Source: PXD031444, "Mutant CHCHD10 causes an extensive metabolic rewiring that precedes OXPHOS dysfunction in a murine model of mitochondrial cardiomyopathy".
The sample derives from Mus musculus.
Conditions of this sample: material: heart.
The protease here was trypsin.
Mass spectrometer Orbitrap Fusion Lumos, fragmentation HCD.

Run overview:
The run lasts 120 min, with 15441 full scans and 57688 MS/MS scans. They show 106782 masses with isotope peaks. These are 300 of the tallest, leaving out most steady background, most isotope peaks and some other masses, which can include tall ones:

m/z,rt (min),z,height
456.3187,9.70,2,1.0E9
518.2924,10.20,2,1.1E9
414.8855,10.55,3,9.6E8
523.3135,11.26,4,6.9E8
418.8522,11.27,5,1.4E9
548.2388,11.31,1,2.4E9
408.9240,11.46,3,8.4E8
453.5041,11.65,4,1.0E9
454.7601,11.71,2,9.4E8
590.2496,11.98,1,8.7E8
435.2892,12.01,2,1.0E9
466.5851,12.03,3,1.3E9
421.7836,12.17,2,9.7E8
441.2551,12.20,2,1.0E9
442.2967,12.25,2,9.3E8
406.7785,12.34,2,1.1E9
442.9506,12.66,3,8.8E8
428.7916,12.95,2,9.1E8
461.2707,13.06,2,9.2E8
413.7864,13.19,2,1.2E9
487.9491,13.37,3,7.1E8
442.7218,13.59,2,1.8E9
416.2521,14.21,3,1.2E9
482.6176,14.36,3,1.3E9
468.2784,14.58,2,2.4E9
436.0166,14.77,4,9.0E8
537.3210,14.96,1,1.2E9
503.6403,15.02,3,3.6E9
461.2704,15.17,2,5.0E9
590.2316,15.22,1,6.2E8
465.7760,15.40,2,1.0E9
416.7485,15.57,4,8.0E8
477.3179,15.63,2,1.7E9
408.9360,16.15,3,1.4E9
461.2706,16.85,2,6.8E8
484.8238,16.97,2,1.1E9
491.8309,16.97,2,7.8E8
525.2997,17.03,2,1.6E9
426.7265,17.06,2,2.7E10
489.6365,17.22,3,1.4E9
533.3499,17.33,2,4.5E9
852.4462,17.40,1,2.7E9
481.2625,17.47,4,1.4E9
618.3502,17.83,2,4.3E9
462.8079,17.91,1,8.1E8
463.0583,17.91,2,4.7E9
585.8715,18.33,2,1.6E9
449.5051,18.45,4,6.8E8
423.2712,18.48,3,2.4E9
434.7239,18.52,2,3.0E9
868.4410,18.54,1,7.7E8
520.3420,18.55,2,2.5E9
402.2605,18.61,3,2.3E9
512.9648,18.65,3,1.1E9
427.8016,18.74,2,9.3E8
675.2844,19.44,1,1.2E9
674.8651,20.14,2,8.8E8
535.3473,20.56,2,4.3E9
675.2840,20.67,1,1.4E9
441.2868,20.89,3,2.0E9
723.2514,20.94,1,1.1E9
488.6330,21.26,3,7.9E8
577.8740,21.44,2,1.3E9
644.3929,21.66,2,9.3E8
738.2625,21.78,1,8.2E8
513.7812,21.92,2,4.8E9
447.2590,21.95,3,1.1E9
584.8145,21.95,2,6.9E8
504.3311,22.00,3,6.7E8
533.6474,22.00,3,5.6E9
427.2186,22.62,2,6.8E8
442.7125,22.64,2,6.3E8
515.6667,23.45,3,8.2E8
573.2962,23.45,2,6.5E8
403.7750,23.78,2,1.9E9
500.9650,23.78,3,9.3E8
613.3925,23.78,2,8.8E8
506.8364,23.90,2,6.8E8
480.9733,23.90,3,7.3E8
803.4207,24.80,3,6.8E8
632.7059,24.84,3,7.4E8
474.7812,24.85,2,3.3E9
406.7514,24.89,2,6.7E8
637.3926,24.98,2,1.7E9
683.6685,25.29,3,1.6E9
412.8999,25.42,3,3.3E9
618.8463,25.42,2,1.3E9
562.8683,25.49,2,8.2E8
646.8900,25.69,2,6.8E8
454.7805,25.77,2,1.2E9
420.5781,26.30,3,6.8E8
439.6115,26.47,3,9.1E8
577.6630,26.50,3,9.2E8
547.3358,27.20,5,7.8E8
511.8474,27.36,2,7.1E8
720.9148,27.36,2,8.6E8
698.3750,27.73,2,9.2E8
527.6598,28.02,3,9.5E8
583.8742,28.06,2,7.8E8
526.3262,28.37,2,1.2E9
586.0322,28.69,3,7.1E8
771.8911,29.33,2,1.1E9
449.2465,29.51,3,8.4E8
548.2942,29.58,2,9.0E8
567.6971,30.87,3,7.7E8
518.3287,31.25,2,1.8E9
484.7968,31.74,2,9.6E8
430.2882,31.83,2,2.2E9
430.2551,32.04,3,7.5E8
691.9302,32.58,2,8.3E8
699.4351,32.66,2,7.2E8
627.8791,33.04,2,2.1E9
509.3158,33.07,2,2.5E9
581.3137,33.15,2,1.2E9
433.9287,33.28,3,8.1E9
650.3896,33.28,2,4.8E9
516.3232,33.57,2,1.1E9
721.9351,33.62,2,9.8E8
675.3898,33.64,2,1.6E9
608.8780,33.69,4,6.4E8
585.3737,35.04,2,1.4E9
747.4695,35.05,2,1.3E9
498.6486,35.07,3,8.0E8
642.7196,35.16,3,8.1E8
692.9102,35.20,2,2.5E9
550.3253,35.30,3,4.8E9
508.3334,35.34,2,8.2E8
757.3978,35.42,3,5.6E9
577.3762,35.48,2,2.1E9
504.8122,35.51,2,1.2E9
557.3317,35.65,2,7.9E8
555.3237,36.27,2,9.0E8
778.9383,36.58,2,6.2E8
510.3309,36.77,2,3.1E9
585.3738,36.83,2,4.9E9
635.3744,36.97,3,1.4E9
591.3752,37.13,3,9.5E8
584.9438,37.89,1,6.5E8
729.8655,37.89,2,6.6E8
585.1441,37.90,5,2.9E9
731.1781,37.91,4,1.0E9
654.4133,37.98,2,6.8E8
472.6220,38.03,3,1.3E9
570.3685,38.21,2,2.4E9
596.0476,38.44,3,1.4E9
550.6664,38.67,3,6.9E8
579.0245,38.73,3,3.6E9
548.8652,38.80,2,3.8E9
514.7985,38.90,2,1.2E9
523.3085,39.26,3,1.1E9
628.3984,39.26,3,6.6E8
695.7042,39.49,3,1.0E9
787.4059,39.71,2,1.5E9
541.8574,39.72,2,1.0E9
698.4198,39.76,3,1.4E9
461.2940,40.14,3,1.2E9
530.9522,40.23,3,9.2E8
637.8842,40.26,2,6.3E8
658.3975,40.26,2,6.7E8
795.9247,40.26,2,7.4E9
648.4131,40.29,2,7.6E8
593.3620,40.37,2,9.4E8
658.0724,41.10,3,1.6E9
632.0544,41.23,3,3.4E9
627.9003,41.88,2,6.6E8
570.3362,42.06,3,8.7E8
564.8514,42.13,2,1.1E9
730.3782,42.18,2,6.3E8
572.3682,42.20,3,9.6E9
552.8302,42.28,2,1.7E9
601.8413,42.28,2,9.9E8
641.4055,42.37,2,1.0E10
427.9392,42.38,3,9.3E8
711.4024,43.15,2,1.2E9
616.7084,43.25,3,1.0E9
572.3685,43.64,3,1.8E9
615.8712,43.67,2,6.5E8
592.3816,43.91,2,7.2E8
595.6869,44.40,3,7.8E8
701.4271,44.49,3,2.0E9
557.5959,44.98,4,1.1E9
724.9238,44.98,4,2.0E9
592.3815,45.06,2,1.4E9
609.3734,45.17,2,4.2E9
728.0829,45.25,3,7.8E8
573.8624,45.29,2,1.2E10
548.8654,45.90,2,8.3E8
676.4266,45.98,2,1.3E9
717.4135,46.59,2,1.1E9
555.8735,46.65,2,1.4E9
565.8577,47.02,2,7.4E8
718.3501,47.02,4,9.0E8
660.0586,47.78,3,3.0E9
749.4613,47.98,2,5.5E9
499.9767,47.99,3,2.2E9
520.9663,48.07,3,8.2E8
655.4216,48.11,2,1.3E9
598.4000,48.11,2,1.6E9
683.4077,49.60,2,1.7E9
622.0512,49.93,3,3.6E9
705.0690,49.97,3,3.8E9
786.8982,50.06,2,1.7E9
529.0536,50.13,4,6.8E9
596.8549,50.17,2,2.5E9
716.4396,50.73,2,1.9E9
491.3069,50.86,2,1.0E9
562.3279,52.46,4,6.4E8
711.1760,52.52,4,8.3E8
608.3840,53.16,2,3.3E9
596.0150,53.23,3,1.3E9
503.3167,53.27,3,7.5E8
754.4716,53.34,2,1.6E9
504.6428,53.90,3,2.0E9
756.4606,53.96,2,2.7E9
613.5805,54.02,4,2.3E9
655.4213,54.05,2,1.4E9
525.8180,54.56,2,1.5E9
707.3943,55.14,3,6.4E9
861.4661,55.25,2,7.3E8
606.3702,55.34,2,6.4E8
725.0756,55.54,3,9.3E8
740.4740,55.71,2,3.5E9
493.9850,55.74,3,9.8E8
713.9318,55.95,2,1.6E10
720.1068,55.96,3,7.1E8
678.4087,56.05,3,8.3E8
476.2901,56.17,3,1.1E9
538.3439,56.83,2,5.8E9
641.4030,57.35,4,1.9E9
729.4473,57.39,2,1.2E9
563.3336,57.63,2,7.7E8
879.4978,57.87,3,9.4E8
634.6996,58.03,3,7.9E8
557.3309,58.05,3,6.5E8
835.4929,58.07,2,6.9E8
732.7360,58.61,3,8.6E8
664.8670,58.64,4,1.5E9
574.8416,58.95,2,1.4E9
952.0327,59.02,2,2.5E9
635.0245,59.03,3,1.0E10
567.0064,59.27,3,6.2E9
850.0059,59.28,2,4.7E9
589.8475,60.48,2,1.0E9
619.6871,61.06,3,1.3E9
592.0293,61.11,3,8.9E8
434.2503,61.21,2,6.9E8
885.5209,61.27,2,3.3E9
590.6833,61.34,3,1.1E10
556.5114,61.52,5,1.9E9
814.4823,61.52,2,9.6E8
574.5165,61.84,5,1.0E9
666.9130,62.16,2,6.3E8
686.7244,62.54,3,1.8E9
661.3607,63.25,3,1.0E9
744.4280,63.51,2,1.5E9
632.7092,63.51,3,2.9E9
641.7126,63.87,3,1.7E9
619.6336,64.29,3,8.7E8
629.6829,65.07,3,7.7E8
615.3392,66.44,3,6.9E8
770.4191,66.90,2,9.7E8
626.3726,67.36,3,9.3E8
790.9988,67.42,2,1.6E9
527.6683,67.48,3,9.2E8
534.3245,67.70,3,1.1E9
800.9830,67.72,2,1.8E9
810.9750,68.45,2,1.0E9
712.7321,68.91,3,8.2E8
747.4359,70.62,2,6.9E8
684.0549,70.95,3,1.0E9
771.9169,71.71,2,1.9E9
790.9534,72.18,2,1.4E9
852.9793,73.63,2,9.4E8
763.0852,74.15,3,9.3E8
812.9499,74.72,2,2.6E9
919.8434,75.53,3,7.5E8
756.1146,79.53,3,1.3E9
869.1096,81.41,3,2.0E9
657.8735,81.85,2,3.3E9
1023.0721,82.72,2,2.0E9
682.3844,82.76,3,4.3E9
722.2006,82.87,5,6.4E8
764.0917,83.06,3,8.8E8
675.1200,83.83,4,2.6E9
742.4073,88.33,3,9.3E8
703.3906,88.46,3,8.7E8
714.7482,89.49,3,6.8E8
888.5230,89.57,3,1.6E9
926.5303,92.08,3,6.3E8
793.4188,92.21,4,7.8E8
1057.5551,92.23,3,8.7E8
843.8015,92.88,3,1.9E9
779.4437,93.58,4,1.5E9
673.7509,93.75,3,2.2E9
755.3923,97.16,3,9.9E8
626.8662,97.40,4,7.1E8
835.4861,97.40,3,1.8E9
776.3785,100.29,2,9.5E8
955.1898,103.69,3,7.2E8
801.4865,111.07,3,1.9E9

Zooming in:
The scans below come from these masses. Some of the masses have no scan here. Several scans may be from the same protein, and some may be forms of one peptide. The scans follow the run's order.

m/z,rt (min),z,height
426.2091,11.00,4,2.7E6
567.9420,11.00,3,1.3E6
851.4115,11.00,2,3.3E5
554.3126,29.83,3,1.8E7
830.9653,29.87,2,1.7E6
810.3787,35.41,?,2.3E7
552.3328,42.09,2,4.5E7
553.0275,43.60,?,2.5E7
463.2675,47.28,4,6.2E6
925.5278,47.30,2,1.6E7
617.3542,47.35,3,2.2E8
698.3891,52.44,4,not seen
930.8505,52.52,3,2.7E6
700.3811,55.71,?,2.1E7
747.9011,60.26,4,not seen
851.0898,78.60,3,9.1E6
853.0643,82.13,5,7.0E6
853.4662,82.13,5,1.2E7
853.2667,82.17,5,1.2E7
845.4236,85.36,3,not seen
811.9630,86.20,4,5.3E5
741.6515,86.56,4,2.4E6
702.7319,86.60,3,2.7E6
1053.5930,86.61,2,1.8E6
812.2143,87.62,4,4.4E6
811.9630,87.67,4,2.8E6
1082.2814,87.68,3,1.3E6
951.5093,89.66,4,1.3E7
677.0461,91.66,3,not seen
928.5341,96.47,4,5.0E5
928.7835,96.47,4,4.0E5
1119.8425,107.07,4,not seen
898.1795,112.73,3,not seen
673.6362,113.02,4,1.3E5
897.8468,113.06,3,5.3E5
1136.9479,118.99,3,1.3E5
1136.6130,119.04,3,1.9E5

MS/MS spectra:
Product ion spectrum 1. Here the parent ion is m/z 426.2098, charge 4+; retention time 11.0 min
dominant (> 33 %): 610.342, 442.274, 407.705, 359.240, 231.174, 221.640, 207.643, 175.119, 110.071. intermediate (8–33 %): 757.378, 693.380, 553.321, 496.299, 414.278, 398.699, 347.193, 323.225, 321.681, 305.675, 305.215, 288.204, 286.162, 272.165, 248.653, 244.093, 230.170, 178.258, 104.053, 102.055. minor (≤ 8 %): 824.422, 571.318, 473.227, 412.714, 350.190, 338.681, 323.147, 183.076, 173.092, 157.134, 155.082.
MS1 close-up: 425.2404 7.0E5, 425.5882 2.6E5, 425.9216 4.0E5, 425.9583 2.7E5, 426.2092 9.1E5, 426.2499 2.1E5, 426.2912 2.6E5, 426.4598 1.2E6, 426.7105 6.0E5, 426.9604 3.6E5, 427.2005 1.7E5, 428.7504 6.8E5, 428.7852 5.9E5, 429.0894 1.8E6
Candidate: [+304.2071]-HEAGDMM[+15.9949]GGHAIR
Certainty: very likely
Runners-up: nothing close
Peak annotations:
175.119  y1
288.204  y2
359.240  y3
496.299  y4
248.653  y4 2+
553.321  y5
610.342  y6
305.675  y6 2+
757.378  y7
442.274  b1
221.640  b1 2+
571.318  b2
286.162  b2 2+
321.681  b3 2+
350.190  b4 2+
407.705  b5 2+
473.227  b6 2+
693.380  y7-CH4SO
824.422  y8-CH4SO
398.699  b5-H2O 2+
414.278  a1
244.093  int. AGD
323.147  int. GGHA
102.055  imm. E
104.053  imm. M
110.071  imm. H
305.215  whole tag

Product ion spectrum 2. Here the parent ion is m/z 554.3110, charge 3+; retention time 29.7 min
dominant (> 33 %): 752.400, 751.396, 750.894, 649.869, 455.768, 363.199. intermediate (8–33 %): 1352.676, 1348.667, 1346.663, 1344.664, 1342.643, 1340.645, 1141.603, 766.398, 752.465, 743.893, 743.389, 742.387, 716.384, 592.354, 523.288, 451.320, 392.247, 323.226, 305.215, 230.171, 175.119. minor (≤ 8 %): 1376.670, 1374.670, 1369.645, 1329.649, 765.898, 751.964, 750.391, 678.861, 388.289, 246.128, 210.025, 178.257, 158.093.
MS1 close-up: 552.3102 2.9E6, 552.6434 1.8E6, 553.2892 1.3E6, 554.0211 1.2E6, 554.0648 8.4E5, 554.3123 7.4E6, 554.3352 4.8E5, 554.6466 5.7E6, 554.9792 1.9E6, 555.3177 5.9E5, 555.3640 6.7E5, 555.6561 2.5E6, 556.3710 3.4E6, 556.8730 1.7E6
Candidate: [+304.2071]-SMLDK[+304.2071]DTSR
Certainty: near certain
Runners-up: nothing close
Peak annotations:
175.119  y1
363.199  y3
455.768  y5 2+
392.247  b1
523.288  b2
751.396  b4
592.354  b5 2+
649.869  b6 2+
158.093  y1-NH3
305.215  whole tag

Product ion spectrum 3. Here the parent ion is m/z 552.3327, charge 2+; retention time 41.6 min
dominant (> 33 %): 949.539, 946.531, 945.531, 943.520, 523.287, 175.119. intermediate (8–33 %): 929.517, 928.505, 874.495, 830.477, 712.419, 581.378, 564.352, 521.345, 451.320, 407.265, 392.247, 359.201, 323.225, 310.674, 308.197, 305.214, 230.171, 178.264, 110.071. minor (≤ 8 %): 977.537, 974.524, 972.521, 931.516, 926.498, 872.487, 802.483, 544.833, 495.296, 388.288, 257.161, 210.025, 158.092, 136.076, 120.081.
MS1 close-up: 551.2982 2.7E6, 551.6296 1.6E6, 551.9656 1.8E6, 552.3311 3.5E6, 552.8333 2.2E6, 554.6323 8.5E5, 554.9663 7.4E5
Candidate: [+304.2071]-SMPPIVR
Certainty: very likely
Runners-up: nothing close
Peak annotations:
175.119  y1
581.378  y5
712.419  y6
392.247  b1
523.287  b2
830.477  b5
158.092  y1-NH3
257.161  y2-NH3
564.352  y5-NH3
495.296  a2
802.483  a5
308.197  int. PPI
407.265  int. PPIV
305.214  whole tag

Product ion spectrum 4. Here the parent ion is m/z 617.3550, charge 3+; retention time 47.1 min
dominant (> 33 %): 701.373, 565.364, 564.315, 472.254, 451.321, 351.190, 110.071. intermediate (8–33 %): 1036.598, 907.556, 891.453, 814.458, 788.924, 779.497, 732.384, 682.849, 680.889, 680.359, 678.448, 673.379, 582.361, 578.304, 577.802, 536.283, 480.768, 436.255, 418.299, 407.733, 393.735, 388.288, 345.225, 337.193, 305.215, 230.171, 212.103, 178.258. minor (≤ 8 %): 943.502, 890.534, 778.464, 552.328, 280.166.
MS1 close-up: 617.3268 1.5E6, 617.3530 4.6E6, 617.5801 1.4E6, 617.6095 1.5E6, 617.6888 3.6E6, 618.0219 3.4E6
Candidate: [+304.2071]-MQHLEQTLNK[+304.2071]
Certainty: near certain
Runners-up: nothing close
Peak annotations:
451.321  y1
565.364  y2
678.448  y3
779.497  y4
907.556  y5
1036.598  y6
436.255  b1
564.315  b2
701.373  b3
351.190  b3 2+
814.458  b4
407.733  b4 2+
943.502  b5
472.254  b5 2+
536.283  b6 2+
890.534  y5-NH3
577.802  b7-H2O 2+
673.379  a3
110.071  imm. H
305.215  whole tag
578.304  b7-H2O 2+ isotope

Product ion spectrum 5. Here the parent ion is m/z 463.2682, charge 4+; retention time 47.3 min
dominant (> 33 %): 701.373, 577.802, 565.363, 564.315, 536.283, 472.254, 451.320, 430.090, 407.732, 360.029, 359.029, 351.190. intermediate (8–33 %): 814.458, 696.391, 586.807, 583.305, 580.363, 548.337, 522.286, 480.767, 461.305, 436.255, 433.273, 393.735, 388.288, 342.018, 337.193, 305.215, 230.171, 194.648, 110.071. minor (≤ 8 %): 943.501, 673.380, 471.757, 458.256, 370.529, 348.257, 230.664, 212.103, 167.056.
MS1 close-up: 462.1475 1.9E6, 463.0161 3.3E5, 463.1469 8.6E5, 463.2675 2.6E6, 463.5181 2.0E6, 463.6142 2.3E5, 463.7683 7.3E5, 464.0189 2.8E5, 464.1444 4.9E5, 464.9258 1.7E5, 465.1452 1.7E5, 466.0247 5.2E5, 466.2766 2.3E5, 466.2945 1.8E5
The same neutral mass as scan 4, in a different charge state and at about the same time. The peaks in common include that scan's b3 2+, b4, b4 2+, b5, b5 2+, b6 2+, y1 and y2.
Candidate: [+304.2071]-MQHLEQTLNK[+304.2071]
Certainty: near certain
Runners-up: nothing close
Peak annotations:
451.320  y1
565.363  y2
436.255  b1
564.315  b2
701.373  b3
351.190  b3 2+
814.458  b4
407.732  b4 2+
943.501  b5
472.254  b5 2+
536.283  b6 2+
586.807  b7 2+
548.337  y2-NH3
577.802  b7-H2O 2+
673.380  a3
110.071  imm. H
305.215  whole tag

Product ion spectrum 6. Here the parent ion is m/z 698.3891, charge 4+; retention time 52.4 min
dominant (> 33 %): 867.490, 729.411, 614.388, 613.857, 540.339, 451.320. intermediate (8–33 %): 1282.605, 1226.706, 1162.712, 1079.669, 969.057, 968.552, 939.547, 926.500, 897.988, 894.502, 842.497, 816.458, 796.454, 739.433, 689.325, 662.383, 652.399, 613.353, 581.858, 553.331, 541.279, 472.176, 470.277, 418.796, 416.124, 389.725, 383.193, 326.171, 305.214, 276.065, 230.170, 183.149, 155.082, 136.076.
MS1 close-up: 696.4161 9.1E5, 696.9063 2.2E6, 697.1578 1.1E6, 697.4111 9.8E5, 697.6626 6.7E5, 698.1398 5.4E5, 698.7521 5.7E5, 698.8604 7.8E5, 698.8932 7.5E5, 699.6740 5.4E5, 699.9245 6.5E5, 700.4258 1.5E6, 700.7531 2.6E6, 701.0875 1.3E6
Candidate: [+304.2071]-VK[+304.2071]QDM[+15.9949]PPPGGYGPIDYK[+304.2071]
Certainty: near certain
Runners-up: nothing close
Peak annotations:
451.320  y1
614.388  y2
729.411  y3
842.497  y4
939.547  y5
470.277  y5 2+
418.796  b2 2+
1079.669  b4
540.339  b4 2+
1226.706  b5
613.857  b5 2+
662.383  b6 2+
816.458  b10 2+
897.988  b11 2+
926.500  b12 2+
1162.712  b5-CH4SO
155.082  int. PG
326.171  int. PID
383.193  int. GPID
136.076  imm. Y
305.214  whole tag

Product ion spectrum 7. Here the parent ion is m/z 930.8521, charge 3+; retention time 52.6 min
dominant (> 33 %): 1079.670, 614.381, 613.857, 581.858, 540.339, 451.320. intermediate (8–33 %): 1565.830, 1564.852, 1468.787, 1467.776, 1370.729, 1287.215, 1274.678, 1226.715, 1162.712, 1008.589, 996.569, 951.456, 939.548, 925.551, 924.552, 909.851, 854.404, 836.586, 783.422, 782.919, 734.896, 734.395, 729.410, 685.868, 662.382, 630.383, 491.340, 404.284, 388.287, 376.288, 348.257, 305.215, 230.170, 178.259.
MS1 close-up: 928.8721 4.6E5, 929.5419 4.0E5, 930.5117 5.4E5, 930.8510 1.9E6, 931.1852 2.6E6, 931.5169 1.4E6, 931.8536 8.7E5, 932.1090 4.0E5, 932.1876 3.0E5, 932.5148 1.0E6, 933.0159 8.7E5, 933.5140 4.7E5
The same neutral mass as scan 6, in a different charge state and at about the same time. The peaks in common include that scan's b4 2+, b5, b5 2+, b6 2+, y1, y2, y3 and y5.
Candidate: [+304.2071]-VK[+304.2071]QDM[+15.9949]PPPGGYGPIDYK[+304.2071]
Certainty: near certain
Runners-up: nothing close
Peak annotations:
451.320  y1
614.381  y2
729.410  y3
939.548  y5
996.569  y6
1370.729  y10
685.868  y10 2+
1467.776  y11
734.395  y11 2+
782.919  y12 2+
404.284  b1
836.586  b2
1079.670  b4
540.339  b4 2+
1226.715  b5
613.857  b5 2+
662.382  b6 2+
1162.712  b5-CH4SO
376.288  a1
305.215  whole tag
734.896  y11 2+ isotope
783.422  y12 2+ isotope
1468.787  y11 isotope

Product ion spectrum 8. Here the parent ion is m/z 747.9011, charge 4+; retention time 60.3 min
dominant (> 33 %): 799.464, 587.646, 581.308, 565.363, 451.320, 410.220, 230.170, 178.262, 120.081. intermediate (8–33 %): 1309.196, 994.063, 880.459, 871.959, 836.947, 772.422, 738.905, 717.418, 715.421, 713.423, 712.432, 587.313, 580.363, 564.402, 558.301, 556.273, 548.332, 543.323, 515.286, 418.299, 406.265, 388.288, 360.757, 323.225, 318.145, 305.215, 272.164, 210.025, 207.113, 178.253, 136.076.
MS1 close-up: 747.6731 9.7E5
Candidate: [+304.2071]-THFEYEK[+304.2071]ESPYGLSFNK[+304.2071]
Certainty: near certain
Runners-up: nothing close
Peak annotations:
451.320  y1
565.363  y2
712.432  y3
799.464  y4
406.265  b1
543.323  b2
272.164  b2 2+
410.220  b4 2+
556.273  b6 2+
772.422  b7 2+
515.286  b7 3+
836.947  b8 2+
558.301  b8 3+
880.459  b9 2+
587.313  b9 3+
548.332  y2-NH3
318.145  int. PYG
120.081  imm. F
136.076  imm. Y
305.215  whole tag
587.646  b9 3+ isotope

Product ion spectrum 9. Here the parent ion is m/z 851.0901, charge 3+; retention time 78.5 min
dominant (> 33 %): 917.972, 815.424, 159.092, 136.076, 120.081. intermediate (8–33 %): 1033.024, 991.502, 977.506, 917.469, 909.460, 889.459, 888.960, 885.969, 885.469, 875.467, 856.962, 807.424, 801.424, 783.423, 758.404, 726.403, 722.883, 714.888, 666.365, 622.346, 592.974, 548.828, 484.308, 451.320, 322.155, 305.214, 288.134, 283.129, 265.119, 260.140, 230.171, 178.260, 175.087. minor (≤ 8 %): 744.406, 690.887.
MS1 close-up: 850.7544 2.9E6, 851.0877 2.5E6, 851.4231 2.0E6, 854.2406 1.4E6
Candidate: [+304.2071]-TK[+304.2071]EEM[+15.9949]SNANFGFTWYT as its M+1 isotope
Certainty: near certain
Runners-up: nothing close
Peak annotations:
283.129  y2
484.308  b3 2+
548.828  b4 2+
622.346  b5 2+
722.883  b7 2+
758.404  b8 2+
815.424  b9 2+
888.960  b10 2+
917.469  b11 2+
265.119  y2-H2O
260.140  int. TW-CO
288.134  int. TW
120.081  imm. F
136.076  imm. Y
159.092  imm. W
305.214  whole tag
889.459  b10 2+ isotope
917.972  b11 2+ isotope

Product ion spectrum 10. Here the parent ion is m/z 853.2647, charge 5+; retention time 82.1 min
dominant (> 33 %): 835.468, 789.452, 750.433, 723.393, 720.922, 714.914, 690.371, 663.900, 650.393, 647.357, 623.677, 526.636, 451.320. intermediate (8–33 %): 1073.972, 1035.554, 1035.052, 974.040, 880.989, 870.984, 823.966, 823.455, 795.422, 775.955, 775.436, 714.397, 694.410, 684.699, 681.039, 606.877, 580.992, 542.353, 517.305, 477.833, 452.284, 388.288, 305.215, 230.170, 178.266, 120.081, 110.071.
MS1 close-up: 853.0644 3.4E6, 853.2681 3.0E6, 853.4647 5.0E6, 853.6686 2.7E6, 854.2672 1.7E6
Candidate: [+304.2071]-FLEEAK[+304.2071]NHYQAEVFSVNFAESEEAK[+304.2071]K[+304.2071] as its M+1 isotope
Certainty: very likely
Runners-up: nothing close
Peak annotations:
451.320  y1
477.833  y3 2+
542.353  y4 2+
606.877  y5 2+
650.393  y6 2+
714.914  y7 2+
750.433  y8 2+
823.966  y9 2+
880.989  y10 2+
974.040  y12 2+
452.284  b1
694.410  b3
823.455  b4
663.900  b6 2+
720.922  b7 2+
789.452  b8 2+
526.636  b8 3+
870.984  b9 2+
580.992  b9 3+
623.677  b10 3+
647.357  b11 3+
1035.052  b12 2+
690.371  b12 3+
723.393  b13 3+
110.071  imm. H
120.081  imm. F
305.215  whole tag
1035.554  b12 2+ isotope

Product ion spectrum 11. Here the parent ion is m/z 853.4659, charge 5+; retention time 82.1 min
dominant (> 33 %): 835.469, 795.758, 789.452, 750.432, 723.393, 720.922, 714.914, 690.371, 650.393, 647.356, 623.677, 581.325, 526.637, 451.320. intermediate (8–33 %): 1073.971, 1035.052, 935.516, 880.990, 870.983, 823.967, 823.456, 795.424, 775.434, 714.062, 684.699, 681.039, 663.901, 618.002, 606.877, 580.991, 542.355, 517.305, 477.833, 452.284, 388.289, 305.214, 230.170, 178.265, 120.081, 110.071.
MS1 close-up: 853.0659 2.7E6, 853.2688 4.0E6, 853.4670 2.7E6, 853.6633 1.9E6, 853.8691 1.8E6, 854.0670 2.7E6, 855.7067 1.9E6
Candidate: [+304.2071]-FLEEAK[+304.2071]NHYQAEVFSVNFAESEEAK[+304.2071]K[+304.2071] as its M+2 isotope
Certainty: very likely
Runners-up: nothing close
Peak annotations:
451.320  y1
477.833  y3 2+
542.355  y4 2+
606.877  y5 2+
650.393  y6 2+
714.914  y7 2+
750.432  y8 2+
823.967  y9 2+
880.990  y10 2+
452.284  b1
823.456  b4
663.901  b6 2+
720.922  b7 2+
789.452  b8 2+
526.637  b8 3+
870.983  b9 2+
580.991  b9 3+
623.677  b10 3+
647.356  b11 3+
1035.052  b12 2+
690.371  b12 3+
723.393  b13 3+
110.071  imm. H
120.081  imm. F
305.214  whole tag
581.325  b9 3+ isotope

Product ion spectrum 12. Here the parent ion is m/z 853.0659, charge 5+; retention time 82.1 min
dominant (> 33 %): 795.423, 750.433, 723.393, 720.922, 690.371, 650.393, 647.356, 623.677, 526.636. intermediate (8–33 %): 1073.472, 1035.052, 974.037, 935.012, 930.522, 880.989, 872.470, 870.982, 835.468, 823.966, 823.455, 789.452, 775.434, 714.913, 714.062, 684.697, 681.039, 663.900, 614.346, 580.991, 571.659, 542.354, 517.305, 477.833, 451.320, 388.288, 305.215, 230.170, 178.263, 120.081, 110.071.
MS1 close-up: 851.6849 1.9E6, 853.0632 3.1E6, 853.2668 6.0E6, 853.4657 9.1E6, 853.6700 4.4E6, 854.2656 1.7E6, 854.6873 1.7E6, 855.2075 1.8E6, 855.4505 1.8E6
Candidate: [+304.2071]-FLEEAK[+304.2071]NHYQAEVFSVNFAESEEAK[+304.2071]K[+304.2071]
Certainty: near certain
Runners-up: nothing close
Peak annotations:
451.320  y1
477.833  y3 2+
542.354  y4 2+
650.393  y6 2+
714.913  y7 2+
750.433  y8 2+
823.966  y9 2+
880.989  y10 2+
930.522  y11 2+
974.037  y12 2+
823.455  b4
663.900  b6 2+
720.922  b7 2+
789.452  b8 2+
526.636  b8 3+
870.982  b9 2+
580.991  b9 3+
935.012  b10 2+
623.677  b10 3+
647.356  b11 3+
1035.052  b12 2+
690.371  b12 3+
723.393  b13 3+
872.470  b17 3+
110.071  imm. H
120.081  imm. F
305.215  whole tag

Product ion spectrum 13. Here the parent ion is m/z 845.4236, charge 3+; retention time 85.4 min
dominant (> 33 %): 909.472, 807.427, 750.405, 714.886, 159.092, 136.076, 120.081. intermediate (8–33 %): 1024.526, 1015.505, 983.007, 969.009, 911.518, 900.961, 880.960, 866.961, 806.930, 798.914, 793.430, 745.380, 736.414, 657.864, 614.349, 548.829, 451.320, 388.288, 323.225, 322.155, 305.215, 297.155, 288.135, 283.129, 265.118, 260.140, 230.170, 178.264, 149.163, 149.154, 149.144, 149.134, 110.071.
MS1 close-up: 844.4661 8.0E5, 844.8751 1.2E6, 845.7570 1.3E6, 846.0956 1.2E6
Candidate: [+304.2071]-TK[+304.2071]EEMSNANFGFTWYT
Certainty: near certain
Runners-up: nothing close
Peak annotations:
283.129  y2
548.829  b4 2+
614.349  b5 2+
657.864  b6 2+
714.886  b7 2+
750.405  b8 2+
807.427  b9 2+
880.960  b10 2+
909.472  b11 2+
983.007  b12 2+
265.118  y2-H2O
798.914  b9-NH3 2+
900.961  b11-NH3 2+
1024.526  b13-H2O 2+
260.140  int. TW-CO
288.135  int. TW
120.081  imm. F
136.076  imm. Y
159.092  imm. W
305.215  whole tag

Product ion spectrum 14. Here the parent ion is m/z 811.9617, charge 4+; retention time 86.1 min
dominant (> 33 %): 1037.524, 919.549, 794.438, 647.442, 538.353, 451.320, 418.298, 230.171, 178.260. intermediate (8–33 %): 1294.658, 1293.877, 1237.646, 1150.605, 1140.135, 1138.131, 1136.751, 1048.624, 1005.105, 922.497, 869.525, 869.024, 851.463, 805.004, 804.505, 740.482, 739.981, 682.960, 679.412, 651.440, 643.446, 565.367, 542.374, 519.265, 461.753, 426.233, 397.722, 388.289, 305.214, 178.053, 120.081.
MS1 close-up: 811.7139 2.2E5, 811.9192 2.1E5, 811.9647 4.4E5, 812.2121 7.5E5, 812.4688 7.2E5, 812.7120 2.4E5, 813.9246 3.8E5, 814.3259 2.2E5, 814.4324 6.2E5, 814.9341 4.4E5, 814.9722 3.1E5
Candidate: [+304.2071]-IFNN[+0.9840]GADLSGITEENAPLK[+304.2071]LSK[+304.2071]
Certainty: near certain
Runners-up: nothing close
Peak annotations:
451.320  y1
538.353  y2
651.440  y3
542.374  y4 2+
1293.877  y6
647.442  y6 2+
682.960  y7 2+
739.981  y8 2+
804.505  y9 2+
869.024  y10 2+
919.549  y11 2+
418.298  b1
565.367  b2
679.412  b3
794.438  b4
851.463  b5
922.497  b6
1037.524  b7
1150.605  b8
1237.646  b9
1294.658  b10
643.446  int. PLK[+304.2071]
120.081  imm. F
305.214  whole tag
740.482  y8 2+ isotope
805.004  y9 2+ isotope
869.525  y10 2+ isotope

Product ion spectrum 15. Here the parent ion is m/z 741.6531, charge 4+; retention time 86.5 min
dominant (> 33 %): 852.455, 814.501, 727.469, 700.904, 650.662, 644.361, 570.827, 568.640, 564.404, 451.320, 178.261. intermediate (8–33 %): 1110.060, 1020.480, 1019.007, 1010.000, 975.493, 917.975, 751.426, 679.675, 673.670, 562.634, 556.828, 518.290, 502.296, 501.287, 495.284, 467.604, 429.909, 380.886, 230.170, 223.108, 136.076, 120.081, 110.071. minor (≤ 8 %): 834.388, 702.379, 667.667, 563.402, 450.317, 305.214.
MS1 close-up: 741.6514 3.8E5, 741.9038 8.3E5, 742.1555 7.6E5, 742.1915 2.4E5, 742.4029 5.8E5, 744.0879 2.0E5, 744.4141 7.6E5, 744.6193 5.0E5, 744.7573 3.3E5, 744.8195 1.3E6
Candidate: [+304.2071]-GRGELVSHFLTSDMDSLSYLK[+304.2071]
Certainty: near certain
Runners-up: nothing close
Peak annotations:
451.320  y1
564.404  y2
727.469  y3
814.501  y4
502.296  b7 2+
570.827  b8 2+
380.886  b8 3+
644.361  b9 2+
429.909  b9 3+
700.904  b10 2+
467.604  b10 3+
751.426  b11 2+
501.287  b11 3+
852.455  b13 2+
568.640  b13 3+
917.975  b14 2+
975.493  b15 2+
650.662  b15 3+
1019.007  b16 2+
679.675  b16 3+
1010.000  b16-H2O 2+
1110.060  b18-H2O 2+
110.071  imm. H
120.081  imm. F
136.076  imm. Y
305.214  whole tag

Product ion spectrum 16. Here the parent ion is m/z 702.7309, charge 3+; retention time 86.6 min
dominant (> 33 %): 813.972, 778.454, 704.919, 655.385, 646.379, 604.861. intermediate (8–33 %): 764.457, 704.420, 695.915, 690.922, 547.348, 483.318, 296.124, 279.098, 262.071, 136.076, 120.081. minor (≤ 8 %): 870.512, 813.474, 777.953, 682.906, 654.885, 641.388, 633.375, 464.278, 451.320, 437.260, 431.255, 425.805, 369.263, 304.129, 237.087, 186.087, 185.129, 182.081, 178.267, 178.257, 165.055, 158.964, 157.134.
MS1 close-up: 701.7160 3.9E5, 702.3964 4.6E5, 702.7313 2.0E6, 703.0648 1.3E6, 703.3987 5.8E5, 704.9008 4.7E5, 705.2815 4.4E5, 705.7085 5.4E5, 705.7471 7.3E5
Candidate: [+304.2071]-K[+304.2071]LDQDTVFALANY
Certainty: near certain
Runners-up: nothing close
Peak annotations:
182.081  y1
296.124  y2
369.263  b1 2+
425.805  b2 2+
483.318  b3 2+
547.348  b4 2+
604.861  b5 2+
655.385  b6 2+
704.919  b7 2+
778.454  b8 2+
813.972  b9 2+
870.512  b10 2+
279.098  y2-NH3
646.379  b6-H2O 2+
695.915  b7-H2O 2+
157.134  int. AL-CO
185.129  int. AL
186.087  int. AN
120.081  imm. F
136.076  imm. Y

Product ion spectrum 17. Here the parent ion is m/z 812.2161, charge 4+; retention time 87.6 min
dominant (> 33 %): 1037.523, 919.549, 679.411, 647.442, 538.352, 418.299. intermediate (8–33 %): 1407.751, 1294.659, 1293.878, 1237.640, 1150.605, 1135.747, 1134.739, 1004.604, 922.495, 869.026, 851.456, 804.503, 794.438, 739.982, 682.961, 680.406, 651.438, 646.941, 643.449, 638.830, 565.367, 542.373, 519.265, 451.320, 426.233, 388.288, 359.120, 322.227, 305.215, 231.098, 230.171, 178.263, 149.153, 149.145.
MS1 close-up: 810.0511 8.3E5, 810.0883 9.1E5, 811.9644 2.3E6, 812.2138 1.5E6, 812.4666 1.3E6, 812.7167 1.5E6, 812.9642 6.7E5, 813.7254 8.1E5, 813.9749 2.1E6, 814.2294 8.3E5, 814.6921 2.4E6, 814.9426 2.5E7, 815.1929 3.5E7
Candidate: [+304.2071]-IFNN[+0.9840]GADLSGITEENAPLK[+304.2071]LSK[+304.2071] as its M+1 isotope
Certainty: very likely
Runners-up: nothing close
Peak annotations:
451.320  y1
538.352  y2
651.438  y3
542.373  y4 2+
1293.878  y6
647.442  y6 2+
682.961  y7 2+
739.982  y8 2+
804.503  y9 2+
869.026  y10 2+
919.549  y11 2+
1004.604  y13 2+
418.299  b1
565.367  b2
679.411  b3
794.438  b4
851.456  b5
922.495  b6
1037.523  b7
1150.605  b8
1237.640  b9
1294.659  b10
1407.751  b11
231.098  int. TE
359.120  int. N[+0.9840]GAD
643.449  int. PLK[+304.2071]
305.215  whole tag

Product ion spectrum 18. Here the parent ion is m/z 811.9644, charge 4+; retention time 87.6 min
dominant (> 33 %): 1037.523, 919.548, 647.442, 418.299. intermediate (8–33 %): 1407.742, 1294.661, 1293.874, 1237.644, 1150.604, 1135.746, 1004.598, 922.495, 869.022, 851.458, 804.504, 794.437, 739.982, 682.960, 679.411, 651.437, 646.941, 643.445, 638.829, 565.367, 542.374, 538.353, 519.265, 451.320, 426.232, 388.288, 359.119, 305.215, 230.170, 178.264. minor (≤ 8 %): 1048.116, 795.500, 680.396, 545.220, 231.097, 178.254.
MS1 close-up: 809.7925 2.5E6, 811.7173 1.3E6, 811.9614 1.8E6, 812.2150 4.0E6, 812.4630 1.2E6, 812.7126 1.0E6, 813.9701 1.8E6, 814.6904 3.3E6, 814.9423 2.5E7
Same precursor as scan 14. Shared peaks include scan 14's y4 2+, y6, y6 2+, y7 2+, y8 2+, y9 2+, y10 2+ and y11 2+.
Candidate: [+304.2071]-IFNN[+0.9840]GADLSGITEENAPLK[+304.2071]LSK[+304.2071]
Certainty: very likely
Runners-up: [+304.2071]-IFN[+0.9840]NGADLSGITEENAPLK[+304.2071]LSK[+304.2071] - long shot
Peak annotations for the first candidate:
451.320  y1
538.353  y2
651.437  y3
542.374  y4 2+
1293.874  y6
647.442  y6 2+
682.960  y7 2+
739.982  y8 2+
804.504  y9 2+
869.022  y10 2+
919.548  y11 2+
1004.598  y13 2+
1048.116  y14 2+
418.299  b1
565.367  b2
679.411  b3
794.437  b4
851.458  b5
922.495  b6
1037.523  b7
1150.604  b8
1237.644  b9
1294.661  b10
1407.742  b11
795.500  y9-H2O 2+
231.097  int. TE
359.119  int. N[+0.9840]GAD
643.445  int. PLK[+304.2071]
305.215  whole tag

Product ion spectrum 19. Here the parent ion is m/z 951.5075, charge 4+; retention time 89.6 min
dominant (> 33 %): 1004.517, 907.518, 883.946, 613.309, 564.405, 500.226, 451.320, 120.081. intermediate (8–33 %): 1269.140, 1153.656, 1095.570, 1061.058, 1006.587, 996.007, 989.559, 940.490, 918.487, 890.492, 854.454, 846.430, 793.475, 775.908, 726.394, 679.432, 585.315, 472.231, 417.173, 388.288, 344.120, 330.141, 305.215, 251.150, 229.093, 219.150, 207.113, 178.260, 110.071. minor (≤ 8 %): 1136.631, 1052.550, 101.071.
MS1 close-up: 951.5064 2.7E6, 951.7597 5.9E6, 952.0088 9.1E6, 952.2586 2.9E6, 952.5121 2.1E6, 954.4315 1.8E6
Candidate: SFQHLLQTLNRPDSELQLSTGNGLFVNNDLK[+304.2071]
Certainty: near certain
Runners-up: nothing close
Peak annotations:
451.320  y1
564.405  y2
679.432  y3
793.475  y4
907.518  y5
1006.587  y6
1153.656  y7
500.226  b4
613.309  b5
726.394  b6
854.454  b7
775.908  b13 2+
883.946  b15 2+
940.490  b16 2+
1004.517  b17 2+
1061.058  b18 2+
1269.140  b23 2+
846.430  b23 3+
890.492  y5-NH3
989.559  y6-NH3
1136.631  y7-NH3
996.007  b17-NH3 2+
1052.550  b18-NH3 2+
1095.570  b19-H2O 2+
207.113  a2
472.231  a4
585.315  a5
229.093  int. NN
251.150  int. HL
330.141  int. TGNG
344.120  int. NND
101.071  imm. Q
110.071  imm. H
120.081  imm. F
305.215  whole tag

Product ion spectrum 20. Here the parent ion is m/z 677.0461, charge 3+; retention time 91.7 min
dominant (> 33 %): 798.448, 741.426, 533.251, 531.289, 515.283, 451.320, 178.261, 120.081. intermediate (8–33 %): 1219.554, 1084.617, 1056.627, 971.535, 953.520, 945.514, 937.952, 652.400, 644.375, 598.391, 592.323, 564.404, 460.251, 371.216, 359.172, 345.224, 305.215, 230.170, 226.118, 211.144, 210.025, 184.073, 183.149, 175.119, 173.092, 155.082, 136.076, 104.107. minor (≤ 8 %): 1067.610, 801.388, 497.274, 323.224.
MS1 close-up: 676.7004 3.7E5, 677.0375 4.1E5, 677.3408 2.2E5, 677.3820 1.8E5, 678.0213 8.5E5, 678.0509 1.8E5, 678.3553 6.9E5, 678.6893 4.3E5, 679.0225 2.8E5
Candidate: EAGFLRPVTIFGPIADVAR
Certainty: near certain
Runners-up: nothing close
Peak annotations:
175.119  y1
345.224  y3
460.251  y4
531.289  y5
644.375  y6
741.426  y7
371.216  y7 2+
798.448  y8
945.514  y9
971.535  b9
1084.617  b10
953.520  b9-H2O
173.092  a2
1056.627  a10
120.081  imm. F

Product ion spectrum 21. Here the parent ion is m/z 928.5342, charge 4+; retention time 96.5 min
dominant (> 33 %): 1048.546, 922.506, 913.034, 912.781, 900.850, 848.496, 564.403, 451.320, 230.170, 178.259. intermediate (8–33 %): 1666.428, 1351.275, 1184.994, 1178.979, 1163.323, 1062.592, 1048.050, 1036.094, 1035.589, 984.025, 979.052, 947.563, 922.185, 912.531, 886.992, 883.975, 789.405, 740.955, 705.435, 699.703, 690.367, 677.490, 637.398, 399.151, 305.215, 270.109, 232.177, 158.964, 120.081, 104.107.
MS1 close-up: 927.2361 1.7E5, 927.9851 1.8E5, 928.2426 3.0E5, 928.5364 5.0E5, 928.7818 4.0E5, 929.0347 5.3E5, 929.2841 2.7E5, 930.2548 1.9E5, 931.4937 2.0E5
Candidate: [+304.2071]-TLQILRENLEEEAIIM[+15.9949]K[+304.2071]DVPNWK[+304.2071]
Certainty: very likely
Runners-up: nothing close
Peak annotations:
451.320  y1
637.398  y2
848.496  y4
947.563  y5
1062.592  y6
886.992  b12 2+
922.506  b13 2+
979.052  b14 2+
1035.589  b15 2+
922.185  b18 3+
912.531  parent-CH4SO 4+
305.215  whole tag
912.781  parent-CH4SO 4+ isotope
913.034  parent-CH4SO 4+ 2nd isotope
1036.094  b15 2+ isotope

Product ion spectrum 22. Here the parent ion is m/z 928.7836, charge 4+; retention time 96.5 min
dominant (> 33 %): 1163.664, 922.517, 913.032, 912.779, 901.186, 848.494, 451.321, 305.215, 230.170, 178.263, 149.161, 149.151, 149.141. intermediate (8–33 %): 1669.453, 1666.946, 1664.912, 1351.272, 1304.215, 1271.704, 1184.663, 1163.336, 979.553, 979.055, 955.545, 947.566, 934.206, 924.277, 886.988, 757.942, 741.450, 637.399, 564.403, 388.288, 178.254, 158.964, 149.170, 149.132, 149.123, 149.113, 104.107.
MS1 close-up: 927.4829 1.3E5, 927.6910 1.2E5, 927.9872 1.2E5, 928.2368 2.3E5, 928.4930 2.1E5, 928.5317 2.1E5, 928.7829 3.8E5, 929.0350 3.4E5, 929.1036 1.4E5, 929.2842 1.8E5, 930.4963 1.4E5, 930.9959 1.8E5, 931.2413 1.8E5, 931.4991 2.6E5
Candidate: [+304.2071]-TLQILRENLEEEAIIM[+15.9949]K[+304.2071]DVPNWK[+304.2071] as its M+1 isotope
Certainty: very likely
Runners-up: nothing close
Peak annotations:
451.321  y1
637.399  y2
848.494  y4
947.566  y5
757.942  b10 2+
886.988  b12 2+
922.517  b13 2+
979.055  b14 2+
924.277  parent-NH3 4+
305.215  whole tag
979.553  b14 2+ isotope

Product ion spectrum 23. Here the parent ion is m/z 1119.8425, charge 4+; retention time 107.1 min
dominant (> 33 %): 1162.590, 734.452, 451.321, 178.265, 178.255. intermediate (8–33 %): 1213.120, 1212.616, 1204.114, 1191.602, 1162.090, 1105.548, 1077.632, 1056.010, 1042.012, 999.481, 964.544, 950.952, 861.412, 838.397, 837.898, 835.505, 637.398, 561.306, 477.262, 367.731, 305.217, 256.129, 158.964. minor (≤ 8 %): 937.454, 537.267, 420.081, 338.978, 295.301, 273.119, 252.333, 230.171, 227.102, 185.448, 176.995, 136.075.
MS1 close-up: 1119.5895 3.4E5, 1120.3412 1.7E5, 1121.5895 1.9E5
Candidate: [+304.2071]-GDVVC[+57.0215]YYGNRGEPEPIVLTPGTYGLSNALLETPWK[+304.2071] as its M+2 isotope
Certainty: very likely
Runners-up: nothing close
Peak annotations:
451.321  y1
637.398  y2
734.452  y3
367.731  y3 2+
835.505  y4
964.544  y5
1077.632  y6
477.262  b2
837.898  b12 2+
950.952  b14 2+
999.481  b15 2+
1056.010  b16 2+
1105.548  b17 2+
1162.090  b18 2+
1212.616  b19 2+
1204.114  b19-NH3 2+
227.102  int. EP
256.129  int. TPG
273.119  int. SNA
136.075  imm. Y
305.217  whole tag
838.397  b12 2+ isotope
1162.590  b18 2+ isotope
1213.120  b19 2+ isotope

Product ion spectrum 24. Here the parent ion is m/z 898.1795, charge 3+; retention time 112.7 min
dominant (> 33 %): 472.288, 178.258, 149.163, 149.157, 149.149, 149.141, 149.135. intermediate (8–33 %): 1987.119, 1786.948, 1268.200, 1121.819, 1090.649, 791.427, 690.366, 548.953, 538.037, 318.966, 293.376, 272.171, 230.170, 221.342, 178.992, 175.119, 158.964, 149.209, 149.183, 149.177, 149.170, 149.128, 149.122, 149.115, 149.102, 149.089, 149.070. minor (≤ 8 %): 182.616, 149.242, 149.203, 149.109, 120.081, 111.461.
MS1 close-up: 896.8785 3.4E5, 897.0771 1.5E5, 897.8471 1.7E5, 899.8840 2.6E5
Candidate: [+304.2071]-QGAETVQELLEVAK[+304.2071]DSIPR as its M+1 isotope
Certainty: very likely
Runners-up: nothing close
Peak annotations:
175.119  y1
272.171  y2
472.288  y4
1090.649  y7
690.366  b4
791.427  b5

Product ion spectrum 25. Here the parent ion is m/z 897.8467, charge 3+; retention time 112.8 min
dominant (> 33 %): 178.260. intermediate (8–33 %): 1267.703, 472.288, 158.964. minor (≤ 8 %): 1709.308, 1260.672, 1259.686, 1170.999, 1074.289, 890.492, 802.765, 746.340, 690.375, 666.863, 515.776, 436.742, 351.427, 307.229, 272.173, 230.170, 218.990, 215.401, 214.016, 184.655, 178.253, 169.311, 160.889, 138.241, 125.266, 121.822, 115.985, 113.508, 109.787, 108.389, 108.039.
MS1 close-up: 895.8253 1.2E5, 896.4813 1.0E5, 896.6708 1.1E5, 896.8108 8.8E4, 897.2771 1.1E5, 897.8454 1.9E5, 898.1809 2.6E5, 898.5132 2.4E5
Candidate: [+304.2071]-QGAETVQELLEVAK[+304.2071]DSIPR
Certainty: very likely
Runners-up: nothing close
Peak annotations:
272.173  y2
472.288  y4
690.375  b4
890.492  b6
1260.672  b9

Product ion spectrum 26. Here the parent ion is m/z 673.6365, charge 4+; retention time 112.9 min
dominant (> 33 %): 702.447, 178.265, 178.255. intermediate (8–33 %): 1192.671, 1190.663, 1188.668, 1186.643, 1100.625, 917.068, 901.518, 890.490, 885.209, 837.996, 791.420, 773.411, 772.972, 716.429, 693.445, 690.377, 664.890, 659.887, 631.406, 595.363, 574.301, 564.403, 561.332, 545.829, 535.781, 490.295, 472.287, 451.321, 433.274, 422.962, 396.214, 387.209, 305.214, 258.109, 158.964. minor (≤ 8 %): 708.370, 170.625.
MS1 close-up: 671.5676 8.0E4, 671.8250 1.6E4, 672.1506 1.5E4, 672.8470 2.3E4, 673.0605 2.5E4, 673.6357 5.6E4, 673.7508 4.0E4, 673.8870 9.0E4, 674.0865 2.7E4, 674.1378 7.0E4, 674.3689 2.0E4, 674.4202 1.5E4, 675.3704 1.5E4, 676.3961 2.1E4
Same neutral mass as scan 25, in a different charge state and at about the same time. Recurring here: that scan's b4, b6 and y4.
Candidate: [+304.2071]-QGAETVQELLEVAK[+304.2071]DSIPR
Certainty: near certain
Runners-up: nothing close
Peak annotations:
472.287  y4
545.829  y7 2+
595.363  y8 2+
659.887  y9 2+
716.429  y10 2+
772.972  y11 2+
901.518  y13 2+
433.274  b1
490.295  b2
561.332  b3
690.377  b4
791.420  b5
890.490  b6
773.411  b5-H2O
258.109  int. GAE
305.214  whole tag

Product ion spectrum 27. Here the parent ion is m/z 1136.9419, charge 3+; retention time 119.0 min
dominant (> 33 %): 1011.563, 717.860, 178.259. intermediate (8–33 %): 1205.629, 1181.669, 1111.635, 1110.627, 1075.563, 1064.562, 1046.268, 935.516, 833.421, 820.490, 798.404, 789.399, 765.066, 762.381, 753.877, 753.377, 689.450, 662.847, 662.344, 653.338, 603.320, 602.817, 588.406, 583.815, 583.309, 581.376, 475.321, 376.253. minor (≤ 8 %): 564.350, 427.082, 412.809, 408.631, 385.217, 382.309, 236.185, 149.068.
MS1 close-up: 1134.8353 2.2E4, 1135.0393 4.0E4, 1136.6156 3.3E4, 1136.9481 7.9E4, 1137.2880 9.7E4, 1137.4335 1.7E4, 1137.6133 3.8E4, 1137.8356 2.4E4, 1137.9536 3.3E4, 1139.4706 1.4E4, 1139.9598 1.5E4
Candidate: [+304.2071]-AVLTMDETGTEAAAATVLLAVPYSM[+15.9949]PPIVR as its M+1 isotope
Certainty: likely
Runners-up: [+304.2071]-AVLTMDETGTEAAAATVLLAVP[+15.9949]YSMPPIVR as its M+1 isotope - long shot
Peak annotations for the first candidate:
581.376  y5
1075.563  y9
376.253  b1
475.321  b2
588.406  b3
689.450  b4
820.490  b5
935.516  b6
1064.562  b7
564.350  y5-NH3
1011.563  y9-CH4SO
1110.627  y10-CH4SO
1181.669  y11-CH4SO
1111.635  y10-CH4SO isotope

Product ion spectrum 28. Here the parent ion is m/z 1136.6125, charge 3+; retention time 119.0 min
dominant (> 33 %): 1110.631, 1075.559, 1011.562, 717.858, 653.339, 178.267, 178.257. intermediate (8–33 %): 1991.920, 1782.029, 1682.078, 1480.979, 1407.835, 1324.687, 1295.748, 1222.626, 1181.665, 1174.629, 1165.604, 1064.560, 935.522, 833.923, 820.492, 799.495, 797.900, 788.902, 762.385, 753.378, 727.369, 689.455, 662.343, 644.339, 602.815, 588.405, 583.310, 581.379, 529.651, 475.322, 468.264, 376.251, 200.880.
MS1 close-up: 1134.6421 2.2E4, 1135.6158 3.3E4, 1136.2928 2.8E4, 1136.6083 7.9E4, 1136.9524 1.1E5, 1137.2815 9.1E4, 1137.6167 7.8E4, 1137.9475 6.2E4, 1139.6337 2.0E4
Candidate: [+304.2071]-AVLTMDETGTEAAAATVLLAVPYSM[+15.9949]PPIVR
Certainty: very likely
Runners-up: nothing close
Peak annotations:
581.379  y5
1075.559  y9
1174.629  y10
376.251  b1
475.322  b2
588.405  b3
689.455  b4
820.492  b5
935.522  b6
1064.560  b7
1165.604  b8
1222.626  b9
1011.562  y9-CH4SO
1110.631  y10-CH4SO
1181.665  y11-CH4SO
1407.835  y13-CH4SO

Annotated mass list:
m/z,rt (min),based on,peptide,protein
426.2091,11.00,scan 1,[+304.2071]-HEAGDMM[+15.9949]GGHAIR,Ctsb
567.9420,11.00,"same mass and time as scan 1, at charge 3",[+304.2071]-HEAGDMM[+15.9949]GGHAIR,Ctsb
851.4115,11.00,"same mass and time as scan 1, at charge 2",[+304.2071]-HEAGDMM[+15.9949]GGHAIR,Ctsb
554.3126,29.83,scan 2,[+304.2071]-SMLDK[+304.2071]DTSR,Tango2
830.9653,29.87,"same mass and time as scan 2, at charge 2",[+304.2071]-SMLDK[+304.2071]DTSR,Tango2
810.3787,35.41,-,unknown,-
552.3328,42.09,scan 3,[+304.2071]-SMPPIVR,Serpina1d
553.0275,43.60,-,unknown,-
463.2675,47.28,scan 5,[+304.2071]-MQHLEQTLNK[+304.2071],Serpina1d (or a close relative)
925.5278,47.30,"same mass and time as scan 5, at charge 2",[+304.2071]-MQHLEQTLNK[+304.2071],Serpina1d (or a close relative)
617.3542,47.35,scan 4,[+304.2071]-MQHLEQTLNK[+304.2071],Serpina1d (or a close relative)
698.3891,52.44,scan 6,[+304.2071]-VK[+304.2071]QDM[+15.9949]PPPGGYGPIDYK[+304.2071],Ndufa13
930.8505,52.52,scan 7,[+304.2071]-VK[+304.2071]QDM[+15.9949]PPPGGYGPIDYK[+304.2071],Ndufa13
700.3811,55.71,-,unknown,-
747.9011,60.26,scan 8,[+304.2071]-THFEYEK[+304.2071]ESPYGLSFNK[+304.2071],Tjp1
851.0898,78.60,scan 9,[+304.2071]-TK[+304.2071]EEM[+15.9949]SNANFGFTWYT as its M+1 isotope,Ndufa13
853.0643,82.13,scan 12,[+304.2071]-FLEEAK[+304.2071]NHYQAEVFSVNFAESEEAK[+304.2071]K[+304.2071],Serpina1d (or a close relative)
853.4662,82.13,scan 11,[+304.2071]-FLEEAK[+304.2071]NHYQAEVFSVNFAESEEAK[+304.2071]K[+304.2071] as its M+2 isotope,Serpina1d (or a close relative)
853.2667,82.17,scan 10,[+304.2071]-FLEEAK[+304.2071]NHYQAEVFSVNFAESEEAK[+304.2071]K[+304.2071] as its M+1 isotope,Serpina1d (or a close relative)
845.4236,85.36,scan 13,[+304.2071]-TK[+304.2071]EEMSNANFGFTWYT,Ndufa13
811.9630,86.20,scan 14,[+304.2071]-IFNN[+0.9840]GADLSGITEENAPLK[+304.2071]LSK[+304.2071],Serpina1d (or a close relative)
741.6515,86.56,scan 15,[+304.2071]-GRGELVSHFLTSDMDSLSYLK[+304.2071],Tango2
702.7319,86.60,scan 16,[+304.2071]-K[+304.2071]LDQDTVFALANY,Serpina1d (or a close relative)
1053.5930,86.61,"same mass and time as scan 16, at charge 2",[+304.2071]-K[+304.2071]LDQDTVFALANY,Serpina1d (or a close relative)
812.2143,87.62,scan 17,[+304.2071]-IFNN[+0.9840]GADLSGITEENAPLK[+304.2071]LSK[+304.2071] as its M+1 isotope,Serpina1d (or a close relative)
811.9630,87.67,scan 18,[+304.2071]-IFNN[+0.9840]GADLSGITEENAPLK[+304.2071]LSK[+304.2071] (site uncertain),Serpina1d (or a close relative)
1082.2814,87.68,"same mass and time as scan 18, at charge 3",[+304.2071]-IFNN[+0.9840]GADLSGITEENAPLK[+304.2071]LSK[+304.2071] (site uncertain),Serpina1d (or a close relative)
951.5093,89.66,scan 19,SFQHLLQTLNRPDSELQLSTGNGLFVNNDLK[+304.2071],Serpina1d (or a close relative)
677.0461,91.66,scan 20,EAGFLRPVTIFGPIADVAR,Tjp1
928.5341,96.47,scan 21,[+304.2071]-TLQILRENLEEEAIIM[+15.9949]K[+304.2071]DVPNWK[+304.2071],Ndufa13
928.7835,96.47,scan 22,[+304.2071]-TLQILRENLEEEAIIM[+15.9949]K[+304.2071]DVPNWK[+304.2071] as its M+1 isotope,Ndufa13
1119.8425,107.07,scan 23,[+304.2071]-GDVVC[+57.0215]YYGNRGEPEPIVLTPGTYGLSNALLETPWK[+304.2071] as its M+2 isotope,Tango2
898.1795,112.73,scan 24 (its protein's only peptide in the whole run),[+304.2071]-QGAETVQELLEVAK[+304.2071]DSIPR as its M+1 isotope,Entpd5 (rests on one peptide)
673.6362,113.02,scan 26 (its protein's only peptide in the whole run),[+304.2071]-QGAETVQELLEVAK[+304.2071]DSIPR,Entpd5 (rests on one peptide)
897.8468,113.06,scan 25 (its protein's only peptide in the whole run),[+304.2071]-QGAETVQELLEVAK[+304.2071]DSIPR,Entpd5 (rests on one peptide)
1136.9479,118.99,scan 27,[+304.2071]-AVLTMDETGTEAAAATVLLAVPYSM[+15.9949]PPIVR as its M+1 isotope (site uncertain),a variant or close relative of Serpina1d
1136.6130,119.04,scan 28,[+304.2071]-AVLTMDETGTEAAAATVLLAVPYSM[+15.9949]PPIVR,a variant or close relative of Serpina1d

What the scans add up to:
- Scans 2, 15 and 23: 3 peptides of Transport and Golgi organization 2 homolog (Tango2, P54797). These scans cover residues 87-107, 131-165 and 256-264 of its 276 residues.
- Scans 3, 4, 5, 10, 11, 12, 14, 16, 17, 18, 19, 27 and 28: 7 peptides of Alpha-1-antitrypsin 1-4 (Serpina1d, Q00897) or of its close relatives.
- Scans 6, 7, 9, 13, 21 and 22: 3 peptides of NADH dehydrogenase [ubiquinone] 1 alpha subcomplex subunit 13 (Ndufa13, Q9ERS2). These scans cover residues 6-22, 83-105 and 129-144 of its 144 residues.
- Scans 8 and 20: 2 peptides of Tight junction protein 1 (Tjp1, P39447). These scans cover residues 523-539 and 640-658 of its 1745 residues.